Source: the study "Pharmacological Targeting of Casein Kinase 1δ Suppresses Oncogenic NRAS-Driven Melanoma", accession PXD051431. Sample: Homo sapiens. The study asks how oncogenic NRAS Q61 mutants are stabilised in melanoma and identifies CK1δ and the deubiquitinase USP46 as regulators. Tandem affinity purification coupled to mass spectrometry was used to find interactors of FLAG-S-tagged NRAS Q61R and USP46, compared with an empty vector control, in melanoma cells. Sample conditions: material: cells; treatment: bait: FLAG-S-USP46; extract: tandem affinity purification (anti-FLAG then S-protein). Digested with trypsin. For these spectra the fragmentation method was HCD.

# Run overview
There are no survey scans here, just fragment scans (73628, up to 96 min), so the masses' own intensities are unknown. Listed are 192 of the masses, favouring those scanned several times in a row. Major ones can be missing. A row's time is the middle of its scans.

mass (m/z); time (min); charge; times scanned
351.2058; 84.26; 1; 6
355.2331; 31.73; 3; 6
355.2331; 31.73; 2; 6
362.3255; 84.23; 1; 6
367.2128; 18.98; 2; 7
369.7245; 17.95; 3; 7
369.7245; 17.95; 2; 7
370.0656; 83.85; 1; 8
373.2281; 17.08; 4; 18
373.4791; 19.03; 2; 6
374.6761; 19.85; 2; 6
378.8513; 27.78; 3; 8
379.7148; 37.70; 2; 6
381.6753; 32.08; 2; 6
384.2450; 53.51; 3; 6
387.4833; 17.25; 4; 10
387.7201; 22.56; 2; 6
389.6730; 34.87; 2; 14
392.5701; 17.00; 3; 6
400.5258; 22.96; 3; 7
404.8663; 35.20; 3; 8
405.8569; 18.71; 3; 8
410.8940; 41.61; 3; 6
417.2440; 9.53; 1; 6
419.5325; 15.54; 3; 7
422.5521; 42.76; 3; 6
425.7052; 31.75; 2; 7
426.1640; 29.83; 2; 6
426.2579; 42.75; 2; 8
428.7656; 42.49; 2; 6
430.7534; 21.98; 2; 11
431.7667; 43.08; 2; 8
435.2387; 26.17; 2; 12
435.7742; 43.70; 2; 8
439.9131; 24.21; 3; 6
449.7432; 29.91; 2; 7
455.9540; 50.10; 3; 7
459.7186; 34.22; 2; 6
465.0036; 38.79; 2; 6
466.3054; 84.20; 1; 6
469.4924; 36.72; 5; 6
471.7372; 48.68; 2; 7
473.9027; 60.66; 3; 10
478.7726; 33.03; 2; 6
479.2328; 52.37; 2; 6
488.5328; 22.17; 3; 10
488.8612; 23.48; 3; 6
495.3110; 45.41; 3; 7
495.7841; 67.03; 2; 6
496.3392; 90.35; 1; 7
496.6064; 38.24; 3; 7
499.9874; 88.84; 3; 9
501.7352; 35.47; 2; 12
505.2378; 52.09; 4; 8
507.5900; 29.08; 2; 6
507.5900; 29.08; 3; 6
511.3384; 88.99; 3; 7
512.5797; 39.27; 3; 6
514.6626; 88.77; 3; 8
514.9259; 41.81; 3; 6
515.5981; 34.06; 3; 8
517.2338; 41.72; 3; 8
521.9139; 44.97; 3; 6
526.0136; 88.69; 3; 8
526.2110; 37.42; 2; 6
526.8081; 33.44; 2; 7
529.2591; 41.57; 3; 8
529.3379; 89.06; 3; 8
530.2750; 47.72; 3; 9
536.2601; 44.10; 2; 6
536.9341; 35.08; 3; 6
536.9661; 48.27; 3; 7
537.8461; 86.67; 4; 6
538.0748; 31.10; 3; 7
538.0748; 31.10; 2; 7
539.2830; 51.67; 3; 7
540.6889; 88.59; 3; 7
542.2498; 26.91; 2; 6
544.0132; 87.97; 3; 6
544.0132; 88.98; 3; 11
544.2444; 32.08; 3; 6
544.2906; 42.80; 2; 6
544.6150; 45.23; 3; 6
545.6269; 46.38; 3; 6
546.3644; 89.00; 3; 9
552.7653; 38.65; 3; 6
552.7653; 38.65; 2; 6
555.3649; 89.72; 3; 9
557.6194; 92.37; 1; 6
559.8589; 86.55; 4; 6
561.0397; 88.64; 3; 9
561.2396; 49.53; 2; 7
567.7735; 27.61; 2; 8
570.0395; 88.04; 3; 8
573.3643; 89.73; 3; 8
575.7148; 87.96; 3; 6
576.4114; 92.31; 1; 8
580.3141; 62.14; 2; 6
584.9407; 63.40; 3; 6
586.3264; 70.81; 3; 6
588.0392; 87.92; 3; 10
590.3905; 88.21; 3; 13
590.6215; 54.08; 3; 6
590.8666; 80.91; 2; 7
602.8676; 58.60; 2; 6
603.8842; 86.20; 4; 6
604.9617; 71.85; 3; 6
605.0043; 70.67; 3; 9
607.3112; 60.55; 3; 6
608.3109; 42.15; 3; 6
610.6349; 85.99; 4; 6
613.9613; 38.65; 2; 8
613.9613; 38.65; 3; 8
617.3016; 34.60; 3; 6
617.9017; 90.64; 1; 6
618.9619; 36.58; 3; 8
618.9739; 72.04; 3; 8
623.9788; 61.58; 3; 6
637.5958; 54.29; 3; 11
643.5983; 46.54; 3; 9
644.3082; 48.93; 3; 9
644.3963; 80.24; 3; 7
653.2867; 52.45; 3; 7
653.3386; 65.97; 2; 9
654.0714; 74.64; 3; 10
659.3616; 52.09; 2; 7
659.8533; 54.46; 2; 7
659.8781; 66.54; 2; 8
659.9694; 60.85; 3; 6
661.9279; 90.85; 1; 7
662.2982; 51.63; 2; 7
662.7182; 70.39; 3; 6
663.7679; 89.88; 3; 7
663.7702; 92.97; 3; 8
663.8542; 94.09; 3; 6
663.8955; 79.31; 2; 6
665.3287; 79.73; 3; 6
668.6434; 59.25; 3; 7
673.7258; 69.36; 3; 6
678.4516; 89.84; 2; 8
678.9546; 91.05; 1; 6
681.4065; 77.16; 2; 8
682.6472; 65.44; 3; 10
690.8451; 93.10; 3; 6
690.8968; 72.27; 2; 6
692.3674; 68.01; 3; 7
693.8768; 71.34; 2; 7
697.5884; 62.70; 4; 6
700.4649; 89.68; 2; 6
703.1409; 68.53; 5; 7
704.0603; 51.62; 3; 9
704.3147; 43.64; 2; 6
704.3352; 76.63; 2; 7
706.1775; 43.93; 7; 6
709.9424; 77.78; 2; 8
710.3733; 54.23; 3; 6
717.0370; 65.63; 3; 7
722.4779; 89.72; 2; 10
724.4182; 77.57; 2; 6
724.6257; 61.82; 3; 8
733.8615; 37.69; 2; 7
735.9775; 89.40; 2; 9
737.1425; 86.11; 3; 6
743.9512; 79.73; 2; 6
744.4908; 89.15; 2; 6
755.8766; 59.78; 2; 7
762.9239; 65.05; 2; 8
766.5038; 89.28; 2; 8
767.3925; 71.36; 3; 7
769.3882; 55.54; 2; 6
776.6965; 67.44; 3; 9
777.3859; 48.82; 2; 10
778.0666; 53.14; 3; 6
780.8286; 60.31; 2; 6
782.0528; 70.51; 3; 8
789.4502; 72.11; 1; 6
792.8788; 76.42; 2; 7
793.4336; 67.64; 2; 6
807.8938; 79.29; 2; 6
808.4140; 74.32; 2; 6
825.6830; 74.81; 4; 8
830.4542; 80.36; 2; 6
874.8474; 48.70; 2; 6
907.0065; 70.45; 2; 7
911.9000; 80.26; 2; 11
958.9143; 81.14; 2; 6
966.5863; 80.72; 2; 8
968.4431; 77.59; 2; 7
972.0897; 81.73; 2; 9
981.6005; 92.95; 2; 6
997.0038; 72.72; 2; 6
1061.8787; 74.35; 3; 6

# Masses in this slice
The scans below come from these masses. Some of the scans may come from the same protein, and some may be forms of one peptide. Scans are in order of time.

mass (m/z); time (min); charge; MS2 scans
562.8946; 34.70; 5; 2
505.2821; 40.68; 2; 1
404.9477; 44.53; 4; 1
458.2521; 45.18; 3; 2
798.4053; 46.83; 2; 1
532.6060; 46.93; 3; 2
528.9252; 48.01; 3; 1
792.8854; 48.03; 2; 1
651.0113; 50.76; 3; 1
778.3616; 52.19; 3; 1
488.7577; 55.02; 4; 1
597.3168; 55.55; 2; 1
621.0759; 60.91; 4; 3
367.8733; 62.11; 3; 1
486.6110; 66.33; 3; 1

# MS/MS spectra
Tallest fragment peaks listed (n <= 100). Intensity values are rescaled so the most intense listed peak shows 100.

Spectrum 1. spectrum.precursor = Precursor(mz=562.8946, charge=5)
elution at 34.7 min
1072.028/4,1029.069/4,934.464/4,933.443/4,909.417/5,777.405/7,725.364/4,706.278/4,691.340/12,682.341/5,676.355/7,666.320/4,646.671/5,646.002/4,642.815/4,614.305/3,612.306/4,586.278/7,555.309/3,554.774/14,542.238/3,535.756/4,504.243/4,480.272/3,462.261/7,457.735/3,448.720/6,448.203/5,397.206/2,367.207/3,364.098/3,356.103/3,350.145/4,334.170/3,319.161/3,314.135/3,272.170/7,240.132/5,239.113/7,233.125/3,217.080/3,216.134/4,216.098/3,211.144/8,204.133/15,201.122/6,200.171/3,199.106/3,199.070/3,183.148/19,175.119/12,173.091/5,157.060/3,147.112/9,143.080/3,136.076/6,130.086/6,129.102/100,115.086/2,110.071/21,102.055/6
Possible identities:
#1 KSDLDTSKPLSEKPITHKVEEEDGK (confidence 0.99)
Source protein: Solute carrier family 12 member 2 (SLC12A2, P55011)
Identified fragments: imm. E at 102.06, imm. H at 110.07, y1-H2O at 129.10, y1-NH3 at 130.09, y1 at 147.11, b2-NH3 at 199.11, y2 at 204.13, b2 at 216.13, b3-NH3 at 314.14, y3 at 319.16, internal THK at 367.21, y4 at 448.20, y9 2+ at 535.76, b5-NH3 at 542.24, internal PLSEK at 555.31, y10 2+ at 586.28, y11 2+ at 642.82, y17 3+ at 646.00, y12-H2O 2+ at 682.34, y12 2+ at 691.34, y6 at 706.28, y8 at 933.44

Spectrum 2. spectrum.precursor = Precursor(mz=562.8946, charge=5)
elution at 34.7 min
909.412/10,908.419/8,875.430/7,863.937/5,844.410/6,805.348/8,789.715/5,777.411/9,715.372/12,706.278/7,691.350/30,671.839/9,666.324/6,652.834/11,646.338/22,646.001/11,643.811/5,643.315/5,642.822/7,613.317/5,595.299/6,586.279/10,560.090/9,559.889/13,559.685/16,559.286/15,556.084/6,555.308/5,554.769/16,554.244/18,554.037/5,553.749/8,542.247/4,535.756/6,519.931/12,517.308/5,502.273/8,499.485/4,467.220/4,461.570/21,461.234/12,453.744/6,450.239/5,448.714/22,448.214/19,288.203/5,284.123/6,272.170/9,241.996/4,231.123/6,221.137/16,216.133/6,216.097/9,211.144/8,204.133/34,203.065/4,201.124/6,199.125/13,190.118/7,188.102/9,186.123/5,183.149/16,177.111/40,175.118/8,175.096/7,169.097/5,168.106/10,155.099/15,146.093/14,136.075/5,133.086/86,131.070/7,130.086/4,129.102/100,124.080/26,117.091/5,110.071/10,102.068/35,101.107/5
The same precursor as scan 1 and at about the same time. The peaks in common include scan 1's b2, y2, y6, y9 2+, y10 2+, y11 2+, y12 2+ and y17 3+.
Possible identities:
#1 KSDLDTSKPLSEKPITHKVEEEDGK (confidence 0.90)
Source protein: Solute carrier family 12 member 2 (SLC12A2, P55011)
Identified fragments: a1 at 101.11, imm. H at 110.07, y1-H2O at 129.10, y1-NH3 at 130.09, y2-H2O at 186.12, y2 at 204.13, b2 at 216.13, y12 3+ at 461.23, y9 2+ at 535.76, b5-NH3 at 542.25, prec-H2O 5+ at 559.29, y10 2+ at 586.28, y11 2+ at 642.82, y17 3+ at 646.00, y17 3+ isotope at 646.34, y12 2+ at 691.35, y6 at 706.28, b13 2+ at 715.37, y7 at 805.35

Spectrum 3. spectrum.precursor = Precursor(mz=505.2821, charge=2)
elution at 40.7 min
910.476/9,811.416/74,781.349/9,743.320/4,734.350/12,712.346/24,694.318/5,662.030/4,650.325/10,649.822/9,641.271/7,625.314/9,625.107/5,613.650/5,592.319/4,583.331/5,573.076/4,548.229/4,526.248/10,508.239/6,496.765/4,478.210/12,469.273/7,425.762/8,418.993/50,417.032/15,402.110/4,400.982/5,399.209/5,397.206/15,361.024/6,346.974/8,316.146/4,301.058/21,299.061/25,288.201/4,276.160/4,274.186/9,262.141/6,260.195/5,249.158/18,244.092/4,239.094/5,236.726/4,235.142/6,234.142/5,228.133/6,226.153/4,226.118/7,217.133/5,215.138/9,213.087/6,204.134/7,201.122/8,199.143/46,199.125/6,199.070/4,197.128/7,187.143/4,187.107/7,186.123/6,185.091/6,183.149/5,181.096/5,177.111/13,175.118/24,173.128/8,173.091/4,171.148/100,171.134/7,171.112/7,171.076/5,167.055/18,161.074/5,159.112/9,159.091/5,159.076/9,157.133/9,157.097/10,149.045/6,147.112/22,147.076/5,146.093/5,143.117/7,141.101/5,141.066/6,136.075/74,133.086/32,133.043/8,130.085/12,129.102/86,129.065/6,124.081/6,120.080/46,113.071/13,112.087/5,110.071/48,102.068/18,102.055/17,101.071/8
Possible identities:
#1 VVVSVEYSK (confidence 0.99)
Source protein: Solute carrier family 12 member 2 (SLC12A2, P55011)
Identified fragments: imm. E at 102.06, y1-H2O at 129.10, y1-NH3 at 130.09, imm. Y at 136.08, y1 at 147.11, a2 at 171.15, b2 at 199.14, y2 at 234.14, internal SVE at 316.15, y3 at 397.21, prec-NH3 2+ at 496.77, y4-H2O at 508.24, y4 at 526.25, y5 at 625.31, y6 at 712.35, y7 at 811.42, y8 at 910.48

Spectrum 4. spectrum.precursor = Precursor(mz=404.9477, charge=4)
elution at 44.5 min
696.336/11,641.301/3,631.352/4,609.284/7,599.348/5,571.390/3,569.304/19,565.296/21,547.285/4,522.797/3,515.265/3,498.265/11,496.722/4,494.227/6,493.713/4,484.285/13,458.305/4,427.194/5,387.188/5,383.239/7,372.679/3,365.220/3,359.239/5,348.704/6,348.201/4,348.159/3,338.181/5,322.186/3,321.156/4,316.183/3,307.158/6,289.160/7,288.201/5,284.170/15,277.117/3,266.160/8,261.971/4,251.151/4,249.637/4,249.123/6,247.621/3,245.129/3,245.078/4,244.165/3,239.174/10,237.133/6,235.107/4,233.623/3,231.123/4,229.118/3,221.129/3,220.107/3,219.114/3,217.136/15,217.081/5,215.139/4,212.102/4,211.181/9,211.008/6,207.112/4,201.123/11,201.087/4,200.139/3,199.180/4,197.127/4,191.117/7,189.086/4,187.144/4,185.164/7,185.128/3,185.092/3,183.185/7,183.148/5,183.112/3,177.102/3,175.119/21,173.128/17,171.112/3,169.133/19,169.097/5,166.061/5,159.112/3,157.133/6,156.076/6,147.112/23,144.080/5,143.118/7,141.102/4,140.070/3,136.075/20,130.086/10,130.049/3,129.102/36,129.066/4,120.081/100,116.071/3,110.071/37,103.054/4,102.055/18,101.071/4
Possible identities:
#1 (+27.99)-KHEAFETDFTVHK (confidence 0.60)
#2 K(+27.99)HEAFETDFTVHK (confidence 0.15)
The peaks do not settle the modification site.
Source protein: Spectrin alpha chain, non-erythrocytic 1 (SPTAN1, Q13813), if the peptide is right
Identified fragments (first sequence): imm. E at 102.06, imm. H at 110.07, imm. F at 120.08, a1 at 129.10, y1-NH3 at 130.09, y1 at 147.11, b3 2+ at 212.10, b4 2+ at 247.62, a2 at 266.16, y2 at 284.17, y5 2+ at 316.18, b5 2+ at 321.16, internal TVH at 338.18, y3 at 383.24, b7-H2O 2+ at 427.19, y4 at 484.29, b8 2+ at 493.71, y5 at 631.35, b5 at 641.30

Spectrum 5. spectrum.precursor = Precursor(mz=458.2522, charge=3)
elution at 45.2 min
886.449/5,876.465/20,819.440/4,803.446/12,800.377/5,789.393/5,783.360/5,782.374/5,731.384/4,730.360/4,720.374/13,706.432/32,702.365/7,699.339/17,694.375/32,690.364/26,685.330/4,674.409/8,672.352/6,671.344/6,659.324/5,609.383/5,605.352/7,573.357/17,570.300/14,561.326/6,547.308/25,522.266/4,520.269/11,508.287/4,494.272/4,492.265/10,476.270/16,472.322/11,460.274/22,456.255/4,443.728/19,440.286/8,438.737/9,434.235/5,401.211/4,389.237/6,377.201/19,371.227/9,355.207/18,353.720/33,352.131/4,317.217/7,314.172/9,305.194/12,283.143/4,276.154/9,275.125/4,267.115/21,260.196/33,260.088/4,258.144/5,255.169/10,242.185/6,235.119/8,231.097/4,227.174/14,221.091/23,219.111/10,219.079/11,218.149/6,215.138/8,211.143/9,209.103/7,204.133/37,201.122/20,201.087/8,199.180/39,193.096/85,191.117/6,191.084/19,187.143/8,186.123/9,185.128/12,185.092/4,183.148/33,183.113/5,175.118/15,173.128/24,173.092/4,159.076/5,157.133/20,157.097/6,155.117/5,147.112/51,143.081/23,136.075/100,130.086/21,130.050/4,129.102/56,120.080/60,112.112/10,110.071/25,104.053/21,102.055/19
Possible identities:
#1 ALRDNETLAELK (confidence 0.99)
Source protein: Tropomodulin-3 (TMOD3, Q9NYL9)
Identified fragments: imm. E at 102.06, y1-H2O at 129.10, y1-NH3 at 130.09, y1 at 147.11, a2 at 157.13, b2 at 185.13, y2-H2O at 242.19, y2 at 260.20, y3-H2O at 371.23, y3 at 389.24, b4 at 456.26, y4 at 460.27, b5 at 570.30, y5 at 573.36, a6 at 671.34, y6 at 674.41, b6 at 699.34, b7-H2O at 782.37, b7-NH3 at 783.36, y7 at 803.45

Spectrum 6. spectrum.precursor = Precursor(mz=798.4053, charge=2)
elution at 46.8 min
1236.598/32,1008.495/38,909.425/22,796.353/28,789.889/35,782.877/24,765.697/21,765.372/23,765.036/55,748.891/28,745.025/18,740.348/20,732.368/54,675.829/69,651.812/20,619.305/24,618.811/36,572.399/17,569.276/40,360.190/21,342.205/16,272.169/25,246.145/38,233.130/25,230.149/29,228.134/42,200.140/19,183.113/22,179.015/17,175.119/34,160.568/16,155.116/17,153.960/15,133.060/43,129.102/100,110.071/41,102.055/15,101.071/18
Possible identities:
#1 TKENDAHLVEVNLN (confidence 0.99)
Source protein: Tropomodulin-3 (TMOD3, Q9NYL9)
Identified fragments: imm. E at 102.06, imm. H at 110.07, y1 at 133.06, y2-H2O at 228.13, b2 at 230.15, y2 at 246.15, y3 at 360.19, b10 2+ at 569.28, b11 2+ at 618.81, y11 2+ at 619.31, b12 2+ at 675.83, b13 2+ at 732.37, prec-NH3 2+ at 789.89, b7 at 796.35, b8 at 909.43, b9 at 1008.50, b11 at 1236.60

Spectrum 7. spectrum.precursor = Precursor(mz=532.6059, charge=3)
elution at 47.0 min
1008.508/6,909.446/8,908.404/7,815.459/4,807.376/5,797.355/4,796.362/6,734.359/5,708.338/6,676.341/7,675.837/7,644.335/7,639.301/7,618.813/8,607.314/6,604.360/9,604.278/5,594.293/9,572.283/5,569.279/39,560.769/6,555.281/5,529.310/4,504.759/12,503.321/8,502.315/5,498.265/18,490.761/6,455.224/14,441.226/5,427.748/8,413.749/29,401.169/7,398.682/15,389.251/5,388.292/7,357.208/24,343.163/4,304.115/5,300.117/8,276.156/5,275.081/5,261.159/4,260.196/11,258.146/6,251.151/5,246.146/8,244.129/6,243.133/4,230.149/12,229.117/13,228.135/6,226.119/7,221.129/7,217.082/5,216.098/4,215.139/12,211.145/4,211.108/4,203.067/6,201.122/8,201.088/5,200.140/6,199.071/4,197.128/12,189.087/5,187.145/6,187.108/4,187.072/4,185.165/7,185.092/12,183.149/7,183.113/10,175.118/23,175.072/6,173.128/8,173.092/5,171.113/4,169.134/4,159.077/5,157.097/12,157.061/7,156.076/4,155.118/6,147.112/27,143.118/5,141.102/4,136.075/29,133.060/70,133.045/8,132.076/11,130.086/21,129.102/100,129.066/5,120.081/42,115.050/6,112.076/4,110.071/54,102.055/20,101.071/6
The same neutral mass as scan 6, at another charge and at about the same time. Recurring here: that scan's b2, b7, b9, b10 2+, b11 2+, b12 2+, y1 and y2.
Possible identities:
#1 TKENDAHLVEVNLN (confidence 0.99)
Source protein: Tropomodulin-3 (TMOD3, Q9NYL9)
Identified fragments: imm. E at 102.06, imm. H at 110.07, y1-H2O at 115.05, y1 at 133.06, y2-H2O at 228.14, y2-NH3 at 229.12, b2 at 230.15, y2 at 246.15, y3-NH3 at 343.16, b7 2+ at 398.68, b8 2+ at 455.22, b9 2+ at 504.76, b10-NH3 2+ at 560.77, b10 2+ at 569.28, b11 2+ at 618.81, b12 2+ at 675.84, b12 2+ isotope at 676.34, b7 at 796.36, b8 at 909.45, b9 at 1008.51

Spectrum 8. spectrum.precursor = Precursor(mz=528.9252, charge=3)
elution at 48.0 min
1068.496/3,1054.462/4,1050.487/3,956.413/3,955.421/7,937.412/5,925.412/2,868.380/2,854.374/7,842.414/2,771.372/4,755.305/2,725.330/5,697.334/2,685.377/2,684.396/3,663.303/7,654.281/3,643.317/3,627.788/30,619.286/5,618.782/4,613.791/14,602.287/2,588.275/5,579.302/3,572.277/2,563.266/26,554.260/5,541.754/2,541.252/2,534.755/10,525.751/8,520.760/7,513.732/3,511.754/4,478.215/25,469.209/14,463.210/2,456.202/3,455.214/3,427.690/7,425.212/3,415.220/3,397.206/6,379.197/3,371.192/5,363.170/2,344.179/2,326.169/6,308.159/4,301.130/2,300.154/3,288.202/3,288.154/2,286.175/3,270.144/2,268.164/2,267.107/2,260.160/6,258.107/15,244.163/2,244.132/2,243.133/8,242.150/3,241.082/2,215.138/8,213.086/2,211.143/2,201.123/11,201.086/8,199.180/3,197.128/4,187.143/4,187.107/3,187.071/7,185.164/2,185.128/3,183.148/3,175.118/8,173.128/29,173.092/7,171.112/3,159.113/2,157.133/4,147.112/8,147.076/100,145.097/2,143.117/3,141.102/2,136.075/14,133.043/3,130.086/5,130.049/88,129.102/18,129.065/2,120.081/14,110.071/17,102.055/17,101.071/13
Possible identities:
#1 SISHYHETLGEALQ (confidence 0.99)
Source protein: Transmembrane 9 superfamily member 3 (TM9SF3, Q9HD45)
Identified fragments: imm. Q at 101.07, imm. E at 102.06, imm. H at 110.07, y1-H2O at 129.07, y1-NH3 at 130.05, imm. Y at 136.08, internal LG-CO at 143.12, y1 at 147.08, internal AL-CO at 157.13, internal LG at 171.11, internal EA-CO at 173.09, a2 at 173.13, internal AL at 185.13, internal GE at 187.07, internal TL-CO at 187.14, internal TL-H2O at 197.13, internal EA at 201.09, b2 at 201.12, internal TL at 215.14, y2-H2O at 242.15, y2-NH3 at 243.13, internal GEA at 258.11, y2 at 260.16, internal HE at 267.11, b3-H2O at 270.14, b3 at 288.15, internal LGE at 300.15, internal HY at 301.13, internal ETL-H2O at 326.17, internal ETL at 344.18, b6 2+ at 363.17, internal LGEA at 371.19, b4 at 425.21, b7 2+ at 427.69, b8-H2O 2+ at 469.21, b8 2+ at 478.22, b9-H2O 2+ at 525.75, b9 2+ at 534.76, b10-H2O 2+ at 554.26, b10 2+ at 563.27, b5 at 588.28, b11-H2O 2+ at 618.78, b11-H2O 2+ isotope at 619.29, b11 2+ at 627.79, b12 2+ at 663.30, a6 at 697.33, b6 at 725.33, y8-H2O at 842.41, b7 at 854.37, b8-H2O at 937.41, b8 at 955.42, b9-H2O at 1050.49, b9 at 1068.50

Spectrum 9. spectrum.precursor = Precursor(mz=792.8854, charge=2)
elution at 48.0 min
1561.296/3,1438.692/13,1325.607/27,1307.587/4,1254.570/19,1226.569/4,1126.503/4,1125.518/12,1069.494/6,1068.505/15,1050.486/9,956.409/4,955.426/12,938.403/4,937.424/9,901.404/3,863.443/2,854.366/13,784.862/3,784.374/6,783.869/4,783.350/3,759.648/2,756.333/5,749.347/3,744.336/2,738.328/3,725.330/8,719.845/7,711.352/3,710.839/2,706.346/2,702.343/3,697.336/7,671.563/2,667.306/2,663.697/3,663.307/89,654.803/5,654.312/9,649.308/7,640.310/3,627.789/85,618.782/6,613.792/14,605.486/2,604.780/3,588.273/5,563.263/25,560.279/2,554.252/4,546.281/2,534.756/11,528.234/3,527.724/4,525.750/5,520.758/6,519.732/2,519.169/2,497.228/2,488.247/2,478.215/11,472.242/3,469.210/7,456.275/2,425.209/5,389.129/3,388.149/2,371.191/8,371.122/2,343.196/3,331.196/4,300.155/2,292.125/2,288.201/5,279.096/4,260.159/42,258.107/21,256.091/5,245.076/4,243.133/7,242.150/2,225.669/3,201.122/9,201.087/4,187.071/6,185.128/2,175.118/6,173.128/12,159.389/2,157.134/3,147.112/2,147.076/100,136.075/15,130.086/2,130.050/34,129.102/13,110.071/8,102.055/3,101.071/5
Same neutral mass as scan 8, at another charge and at about the same time. The peaks in common include scan 8's b8 2+, b9, b9 2+, b10 2+, b11 2+, b12 2+, y1 and y2.
Possible identities:
#1 SISHYHETLGEALQ (confidence 0.99)
Source protein: Transmembrane 9 superfamily member 3 (TM9SF3, Q9HD45)
Identified fragments: imm. Q at 101.07, imm. E at 102.06, imm. H at 110.07, y1-NH3 at 130.05, imm. Y at 136.08, y1 at 147.08, internal AL-CO at 157.13, a2 at 173.13, internal AL at 185.13, internal GE at 187.07, internal EA at 201.09, b2 at 201.12, y2-H2O at 242.15, y2-NH3 at 243.13, internal GEA at 258.11, y2 at 260.16, internal LGE at 300.16, y3 at 331.20, internal LGEA at 371.19, b4 at 425.21, b8-H2O 2+ at 469.21, b8 2+ at 478.22, b9-H2O 2+ at 525.75, b9 2+ at 534.76, a5 at 560.28, b10 2+ at 563.26, b5 at 588.27, b11-H2O 2+ at 618.78, b11 2+ at 627.79, y11-H2O 2+ at 640.31, y11 2+ at 649.31, b12 2+ at 663.31, a6 at 697.34, b13-H2O 2+ at 710.84, b13 2+ at 719.85, b6 at 725.33, prec-H2O 2+ at 783.87, prec-NH3 2+ at 784.37, b7 at 854.37, b8-H2O at 937.42, b8 at 955.43, b9-H2O at 1050.49, b9 at 1068.51, b10 at 1125.52, a11 at 1226.57, b11 at 1254.57, b12-H2O at 1307.59, b12 at 1325.61, b13 at 1438.69

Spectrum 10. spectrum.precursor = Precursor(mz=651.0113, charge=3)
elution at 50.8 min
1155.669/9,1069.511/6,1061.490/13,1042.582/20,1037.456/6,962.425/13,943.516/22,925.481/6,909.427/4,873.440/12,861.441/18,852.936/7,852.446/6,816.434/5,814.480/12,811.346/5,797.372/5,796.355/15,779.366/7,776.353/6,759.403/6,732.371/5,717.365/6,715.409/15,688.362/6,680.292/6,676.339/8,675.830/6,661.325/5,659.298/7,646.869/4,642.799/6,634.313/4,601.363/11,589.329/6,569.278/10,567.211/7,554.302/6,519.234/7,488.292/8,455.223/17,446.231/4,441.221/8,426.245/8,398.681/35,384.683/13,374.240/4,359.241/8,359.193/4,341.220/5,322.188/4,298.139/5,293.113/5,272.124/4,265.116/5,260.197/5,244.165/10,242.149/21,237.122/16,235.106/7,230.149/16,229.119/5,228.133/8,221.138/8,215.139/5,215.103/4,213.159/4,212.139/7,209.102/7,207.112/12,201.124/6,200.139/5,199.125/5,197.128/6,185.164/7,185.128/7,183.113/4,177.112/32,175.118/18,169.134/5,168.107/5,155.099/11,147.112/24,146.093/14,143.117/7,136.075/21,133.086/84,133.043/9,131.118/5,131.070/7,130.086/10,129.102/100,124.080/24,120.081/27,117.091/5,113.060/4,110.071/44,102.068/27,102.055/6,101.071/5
Relative to scan 6, the neutral mass is about 355.22 Da heavier. Shared peaks include scan 6's b2, b7, b8, b10 2+, b12 2+ and b13 2+. Shifted by that mass: scan 6's y2 to 601.36 (y5 here), y3 to 715.41 (y6 here).
Possible identities:
#1 TKENDAHLVEVNLNNIK (confidence 0.99)
Source protein: Tropomodulin-3 (TMOD3, Q9NYL9)
Identified fragments: imm. E at 102.06, imm. H at 110.07, y1-H2O at 129.10, y1-NH3 at 130.09, y1 at 147.11, b2-H2O at 212.14, b2 at 230.15, b4 2+ at 237.12, y2 at 260.20, internal AHL at 322.19, b3 at 359.19, y3 at 374.24, b7 2+ at 398.68, b8 2+ at 455.22, b10 2+ at 569.28, y5 at 601.36, y11 2+ at 646.87, b6 at 659.30, b12 2+ at 675.83, y6 at 715.41, b13 2+ at 732.37, b7 at 796.36, y7 at 814.48, y15-H2O 2+ at 852.45, y15-NH3 2+ at 852.94, y15 2+ at 861.44, b8 at 909.43, y16 2+ at 925.48, y8 at 943.52, y9 at 1042.58, y10 at 1155.67

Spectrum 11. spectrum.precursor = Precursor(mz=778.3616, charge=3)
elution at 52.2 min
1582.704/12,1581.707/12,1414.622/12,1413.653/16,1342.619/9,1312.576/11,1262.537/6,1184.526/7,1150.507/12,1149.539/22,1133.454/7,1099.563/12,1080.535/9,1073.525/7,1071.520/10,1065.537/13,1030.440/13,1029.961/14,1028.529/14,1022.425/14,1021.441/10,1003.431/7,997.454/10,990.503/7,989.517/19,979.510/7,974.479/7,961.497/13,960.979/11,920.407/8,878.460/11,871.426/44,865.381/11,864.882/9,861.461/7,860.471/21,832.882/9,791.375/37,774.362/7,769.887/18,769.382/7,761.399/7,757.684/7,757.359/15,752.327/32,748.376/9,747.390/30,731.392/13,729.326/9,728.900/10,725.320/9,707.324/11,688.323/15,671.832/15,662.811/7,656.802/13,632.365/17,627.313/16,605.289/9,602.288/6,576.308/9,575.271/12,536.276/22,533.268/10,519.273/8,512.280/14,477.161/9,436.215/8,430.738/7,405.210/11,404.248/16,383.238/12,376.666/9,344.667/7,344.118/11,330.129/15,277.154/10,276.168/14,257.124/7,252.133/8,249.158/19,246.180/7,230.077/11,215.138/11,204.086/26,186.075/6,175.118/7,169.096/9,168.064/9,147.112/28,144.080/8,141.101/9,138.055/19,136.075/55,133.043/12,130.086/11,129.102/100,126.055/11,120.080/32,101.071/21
Possible identities:
#1 FKDDVM(+15.99)PATYC(+57.02)EIDLDKEK (confidence 0.99)
Source protein: Transmembrane 9 superfamily member 3 (TM9SF3, Q9HD45)
Identified fragments: imm. F at 120.08, y1-H2O at 129.10, y1-NH3 at 130.09, imm. C(cam) at 133.04, imm. Y at 136.08, y1 at 147.11, b2 at 276.17, internal DDV at 330.13, b6 2+ at 376.67, y3 at 404.25, y7 2+ at 430.74, internal DDVM(+15.99) at 477.16, y4 at 519.27, y9 2+ at 575.27, b5 at 605.29, y5 at 632.37, y10 2+ at 656.80, b6-CH4SO at 688.32, y11 2+ at 707.32, y6 at 747.39, b6 at 752.33, y13 2+ at 791.38, y7 at 860.47, y14 2+ at 864.88, y14 2+ isotope at 865.38, b8 at 920.41, y8 at 989.52, b9-H2O at 1003.43, b9 at 1021.44, y9 at 1149.54, b10 at 1184.53, y10 at 1312.58, y11 at 1413.65, y13 at 1581.71, y13 isotope at 1582.70

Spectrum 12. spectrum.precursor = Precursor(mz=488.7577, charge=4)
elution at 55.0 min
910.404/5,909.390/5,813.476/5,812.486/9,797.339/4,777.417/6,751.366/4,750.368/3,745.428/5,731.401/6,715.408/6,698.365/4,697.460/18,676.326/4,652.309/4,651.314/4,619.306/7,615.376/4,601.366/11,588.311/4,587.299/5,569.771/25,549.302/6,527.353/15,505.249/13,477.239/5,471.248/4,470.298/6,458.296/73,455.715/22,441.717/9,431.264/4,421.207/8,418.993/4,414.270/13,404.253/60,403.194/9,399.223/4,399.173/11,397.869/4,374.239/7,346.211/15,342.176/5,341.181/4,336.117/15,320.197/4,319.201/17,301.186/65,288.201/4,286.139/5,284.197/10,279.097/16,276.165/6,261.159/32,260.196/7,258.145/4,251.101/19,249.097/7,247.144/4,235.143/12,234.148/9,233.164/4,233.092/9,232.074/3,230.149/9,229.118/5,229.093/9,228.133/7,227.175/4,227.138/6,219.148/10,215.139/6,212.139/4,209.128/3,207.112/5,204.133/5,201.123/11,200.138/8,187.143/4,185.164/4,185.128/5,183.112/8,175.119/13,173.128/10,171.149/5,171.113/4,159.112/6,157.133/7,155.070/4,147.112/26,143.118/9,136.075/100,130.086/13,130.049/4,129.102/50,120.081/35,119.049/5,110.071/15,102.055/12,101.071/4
Compared with scan 10, this peptide measures about 0.99 Da heavier. Shared peaks include scan 10's b2, y1, y2, y3, y5 and y6. Moved by the same mass, divided by the ion's charge: scan 10's b7 to 797.34, b7 2+ to 399.17, b8 2+ to 455.72, b10 2+ to 569.77, b12 2+ to 676.33.
Possible identities:
#1 TKEN(+0.98)DAHLVEVNLNNIK (confidence 0.90)
Source protein: Tropomodulin-3 (TMOD3, Q9NYL9)
Identified fragments: imm. E at 102.06, imm. H at 110.07, y1-H2O at 129.10, y1-NH3 at 130.09, y1 at 147.11, b2-H2O at 212.14, b2 at 230.15, y2 at 260.20, y5 2+ at 301.19, b3-H2O at 341.18, internal NLN at 342.18, y3 at 374.24, b7 2+ at 399.17, b8 2+ at 455.72, b9 2+ at 505.25, b10 2+ at 569.77, y5 at 601.37, b11 2+ at 619.31, b12 2+ at 676.33, y6 at 715.41, b7 at 797.34

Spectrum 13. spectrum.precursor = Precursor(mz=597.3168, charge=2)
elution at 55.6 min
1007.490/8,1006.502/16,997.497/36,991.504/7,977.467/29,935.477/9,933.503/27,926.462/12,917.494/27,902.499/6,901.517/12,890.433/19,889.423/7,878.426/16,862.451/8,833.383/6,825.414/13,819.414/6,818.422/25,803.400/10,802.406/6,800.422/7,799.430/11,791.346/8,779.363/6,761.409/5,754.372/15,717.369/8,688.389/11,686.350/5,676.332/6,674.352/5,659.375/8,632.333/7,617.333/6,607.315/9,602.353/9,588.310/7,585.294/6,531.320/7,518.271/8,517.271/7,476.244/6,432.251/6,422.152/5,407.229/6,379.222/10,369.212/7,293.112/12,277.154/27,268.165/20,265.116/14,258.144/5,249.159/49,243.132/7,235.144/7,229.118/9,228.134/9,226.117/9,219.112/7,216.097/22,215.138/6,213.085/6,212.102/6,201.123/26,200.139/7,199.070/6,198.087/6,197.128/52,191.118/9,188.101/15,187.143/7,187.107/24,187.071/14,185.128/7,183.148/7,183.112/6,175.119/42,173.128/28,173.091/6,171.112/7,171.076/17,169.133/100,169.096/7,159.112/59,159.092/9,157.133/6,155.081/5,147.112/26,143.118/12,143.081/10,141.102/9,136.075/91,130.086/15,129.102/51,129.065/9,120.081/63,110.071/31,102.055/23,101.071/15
Possible identities:
#1 PVATAFAEM(+15.99)LK (confidence 0.99)
Source protein: Tropomodulin-3 (TMOD3, Q9NYL9)
Identified fragments: imm. E at 102.06, imm. F at 120.08, y1-H2O at 129.10, y1-NH3 at 130.09, y1 at 147.11, a2 at 169.13, b2 at 197.13, b3 at 268.17, b4 at 369.21, y3 at 407.23, prec-H2O 2+ at 588.31, y5 at 607.32, y6 at 754.37, y7 at 825.41, y8 at 926.46, y9-CH4SO at 933.50, y9 at 997.50

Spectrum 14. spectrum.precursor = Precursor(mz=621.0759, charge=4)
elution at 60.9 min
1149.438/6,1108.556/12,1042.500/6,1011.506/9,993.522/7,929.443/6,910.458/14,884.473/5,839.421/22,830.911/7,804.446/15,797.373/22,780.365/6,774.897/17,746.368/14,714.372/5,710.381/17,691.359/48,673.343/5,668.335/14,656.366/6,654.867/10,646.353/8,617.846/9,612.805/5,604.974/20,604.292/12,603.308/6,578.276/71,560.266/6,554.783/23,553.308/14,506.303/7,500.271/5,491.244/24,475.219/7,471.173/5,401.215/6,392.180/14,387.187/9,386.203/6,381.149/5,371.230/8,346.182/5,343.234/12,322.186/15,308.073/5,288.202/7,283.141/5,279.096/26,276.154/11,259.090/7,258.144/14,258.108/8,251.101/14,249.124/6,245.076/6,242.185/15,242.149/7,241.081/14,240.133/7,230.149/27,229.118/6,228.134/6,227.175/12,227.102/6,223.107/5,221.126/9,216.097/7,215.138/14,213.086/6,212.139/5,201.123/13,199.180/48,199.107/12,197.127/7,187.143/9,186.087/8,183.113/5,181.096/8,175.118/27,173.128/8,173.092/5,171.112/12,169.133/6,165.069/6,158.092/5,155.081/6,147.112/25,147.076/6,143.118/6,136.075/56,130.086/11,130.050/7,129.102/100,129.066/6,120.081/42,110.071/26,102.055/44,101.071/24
Possible identities:
#1 LKEGLDISHLQGQEELLSSQEK (confidence 0.99)
Source protein: Solute carrier family 12 member 2 (SLC12A2, P55011)
Identified fragments: imm. Q at 101.07, imm. E at 102.06, imm. H at 110.07, y1-H2O at 129.10, y1-NH3 at 130.09, y1 at 147.11, b2 at 242.19, y2-H2O at 258.14, y2 at 276.15, a3 at 343.23, y6 2+ at 346.18, b3 at 371.23, y3-H2O at 386.20, y3-NH3 at 387.19, y4 at 491.24, y5-H2O at 560.27, y5 at 578.28, b11 2+ at 617.85, b12 2+ at 646.35, b6 at 656.37, y6-H2O at 673.34, y6 at 691.36, b13 2+ at 710.38, b14 2+ at 774.90, y7 at 804.45, b15-NH3 2+ at 830.91, b15 2+ at 839.42, b9 at 993.52

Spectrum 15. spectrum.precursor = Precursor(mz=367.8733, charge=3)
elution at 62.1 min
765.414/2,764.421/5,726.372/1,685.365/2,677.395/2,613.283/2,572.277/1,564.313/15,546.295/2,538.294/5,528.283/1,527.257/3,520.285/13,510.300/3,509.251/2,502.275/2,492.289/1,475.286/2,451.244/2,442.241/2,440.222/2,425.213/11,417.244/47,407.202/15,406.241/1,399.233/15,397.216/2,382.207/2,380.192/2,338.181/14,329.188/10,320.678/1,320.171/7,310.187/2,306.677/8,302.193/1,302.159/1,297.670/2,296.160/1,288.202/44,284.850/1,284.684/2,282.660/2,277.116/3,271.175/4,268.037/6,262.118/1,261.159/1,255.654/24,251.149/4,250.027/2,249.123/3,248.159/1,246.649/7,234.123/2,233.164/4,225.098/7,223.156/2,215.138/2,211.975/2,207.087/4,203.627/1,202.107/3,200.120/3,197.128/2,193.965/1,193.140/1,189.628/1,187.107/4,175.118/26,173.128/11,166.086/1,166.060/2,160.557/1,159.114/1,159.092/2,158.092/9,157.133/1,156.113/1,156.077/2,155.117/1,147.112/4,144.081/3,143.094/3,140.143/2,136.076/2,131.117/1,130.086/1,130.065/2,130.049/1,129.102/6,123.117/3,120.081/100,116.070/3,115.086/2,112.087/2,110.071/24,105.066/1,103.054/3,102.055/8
Possible identities:
#1 SLHSLFELR (confidence 0.99)
Source protein: Sodium bicarbonate cotransporter 3 (SLC4A7, Q9Y6M7) (or a close relative)
Identified fragments: imm. E at 102.06, imm. H at 110.07, imm. R-NH3 at 112.09, imm. F at 120.08, y1-NH3 at 158.09, a2 at 173.13, y1 at 175.12, y3-H2O 2+ at 200.12, internal HS-H2O at 207.09, internal LH-CO at 223.16, internal HS at 225.10, internal LF-CO at 233.16, internal FE-CO at 249.12, internal LH at 251.15, internal LF at 261.16, y2-NH3 at 271.18, internal FE at 277.12, y4 2+ at 282.66, y2 at 288.20, a3 at 310.19, b3-H2O at 320.17, b3 at 338.18, a4 at 397.22, y3-H2O at 399.23, b4-H2O at 407.20, y3 at 417.24, b4 at 425.21, y7-H2O 2+ at 442.24, y7 2+ at 451.24, a5 at 510.30, b5-H2O at 520.29, b5 at 538.29, y4 at 564.31, y5 at 677.40, b6 at 685.37, y6 at 764.42

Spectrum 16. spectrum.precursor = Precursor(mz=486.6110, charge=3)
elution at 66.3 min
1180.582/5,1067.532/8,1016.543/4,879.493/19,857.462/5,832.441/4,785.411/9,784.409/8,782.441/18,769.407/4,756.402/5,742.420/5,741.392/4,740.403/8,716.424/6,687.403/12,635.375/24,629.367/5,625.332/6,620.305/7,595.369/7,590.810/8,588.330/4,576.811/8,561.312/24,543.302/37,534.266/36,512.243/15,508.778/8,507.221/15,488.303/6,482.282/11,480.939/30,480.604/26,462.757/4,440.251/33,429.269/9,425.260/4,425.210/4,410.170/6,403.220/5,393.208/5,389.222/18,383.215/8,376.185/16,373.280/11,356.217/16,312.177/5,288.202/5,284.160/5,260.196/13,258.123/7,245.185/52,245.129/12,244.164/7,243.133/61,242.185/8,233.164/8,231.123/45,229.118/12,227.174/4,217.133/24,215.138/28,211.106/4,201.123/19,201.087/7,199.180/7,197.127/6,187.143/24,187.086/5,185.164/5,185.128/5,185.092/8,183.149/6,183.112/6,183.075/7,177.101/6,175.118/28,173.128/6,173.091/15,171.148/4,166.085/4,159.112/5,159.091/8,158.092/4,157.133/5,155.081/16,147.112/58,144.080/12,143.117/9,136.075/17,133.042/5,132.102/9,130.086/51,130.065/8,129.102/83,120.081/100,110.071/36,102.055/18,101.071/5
Possible identities:
#1 EALKHPFFDLLK (confidence 0.99)
Source protein: Dual specificity protein kinase CLK1 (CLK1, P49759)
Identified fragments: a1 at 102.06, imm. H at 110.07, imm. F at 120.08, y1-H2O at 129.10, y1-NH3 at 130.09, y1 at 147.11, internal AL-CO at 157.13, a2 at 173.09, b2-H2O at 183.08, internal AL at 185.13, y3 2+ at 187.14, internal LL-CO at 199.18, b2 at 201.09, internal DL-CO at 201.12, internal PF-CO at 217.13, internal LL at 227.17, internal DL at 229.12, y2-H2O at 242.19, internal PF at 245.13, y2 at 260.20, y3 at 373.28, internal FDL at 376.19, y6-NH3 2+ at 383.22, b7-H2O 2+ at 403.22, internal FFD at 410.17, y7 2+ at 440.25, prec-H2O 3+ at 480.60, prec-H2O 3+ isotope at 480.94, y4 at 488.30, internal PFFD at 507.22, y8 2+ at 508.78, b9-H2O 2+ at 534.27, b5-H2O at 561.31, b10-H2O 2+ at 590.81, internal PFFDL at 620.31, y10 2+ at 629.37, y5 at 635.38, y6 at 782.44, y7 at 879.49, y8 at 1016.54, b9-H2O at 1067.53

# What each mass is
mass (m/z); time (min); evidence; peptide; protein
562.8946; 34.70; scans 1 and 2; KSDLDTSKPLSEKPITHKVEEEDGK; SLC12A2
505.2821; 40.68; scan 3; VVVSVEYSK; SLC12A2
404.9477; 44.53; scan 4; (+27.99)-KHEAFETDFTVHK (uncertain); SPTAN1, if the peptide is right
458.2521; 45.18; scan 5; ALRDNETLAELK; TMOD3
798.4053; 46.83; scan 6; TKENDAHLVEVNLN; TMOD3
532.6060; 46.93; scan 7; TKENDAHLVEVNLN; TMOD3
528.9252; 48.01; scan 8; SISHYHETLGEALQ; TM9SF3
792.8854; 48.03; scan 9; SISHYHETLGEALQ; TM9SF3
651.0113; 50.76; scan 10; TKENDAHLVEVNLNNIK; TMOD3
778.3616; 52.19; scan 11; FKDDVM(+15.99)PATYC(+57.02)EIDLDKEK; TM9SF3
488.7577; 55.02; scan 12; TKEN(+0.98)DAHLVEVNLNNIK; TMOD3
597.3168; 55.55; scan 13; PVATAFAEM(+15.99)LK; TMOD3
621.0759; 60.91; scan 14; LKEGLDISHLQGQEELLSSQEK; SLC12A2
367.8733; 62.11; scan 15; SLHSLFELR; SLC4A7 (or a close relative)
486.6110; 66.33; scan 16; EALKHPFFDLLK; CLK1

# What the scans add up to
- Scans 1, 2, 3 and 14: 3 peptides of Solute carrier family 12 member 2 (SLC12A2, P55011). These scans cover residues 922-943 and 950-983 of its 1212 residues.
- Scans 5, 6, 7, 10, 12 and 13: 4 peptides of Tropomodulin-3 (TMOD3, Q9NYL9). These scans cover residues 193-209, 242-252 and 278-289 of its 352 residues.
- Scans 8, 9 and 11: 2 peptides of Transmembrane 9 superfamily member 3 (TM9SF3, Q9HD45). These scans cover residues 72-85 and 98-116 of its 589 residues.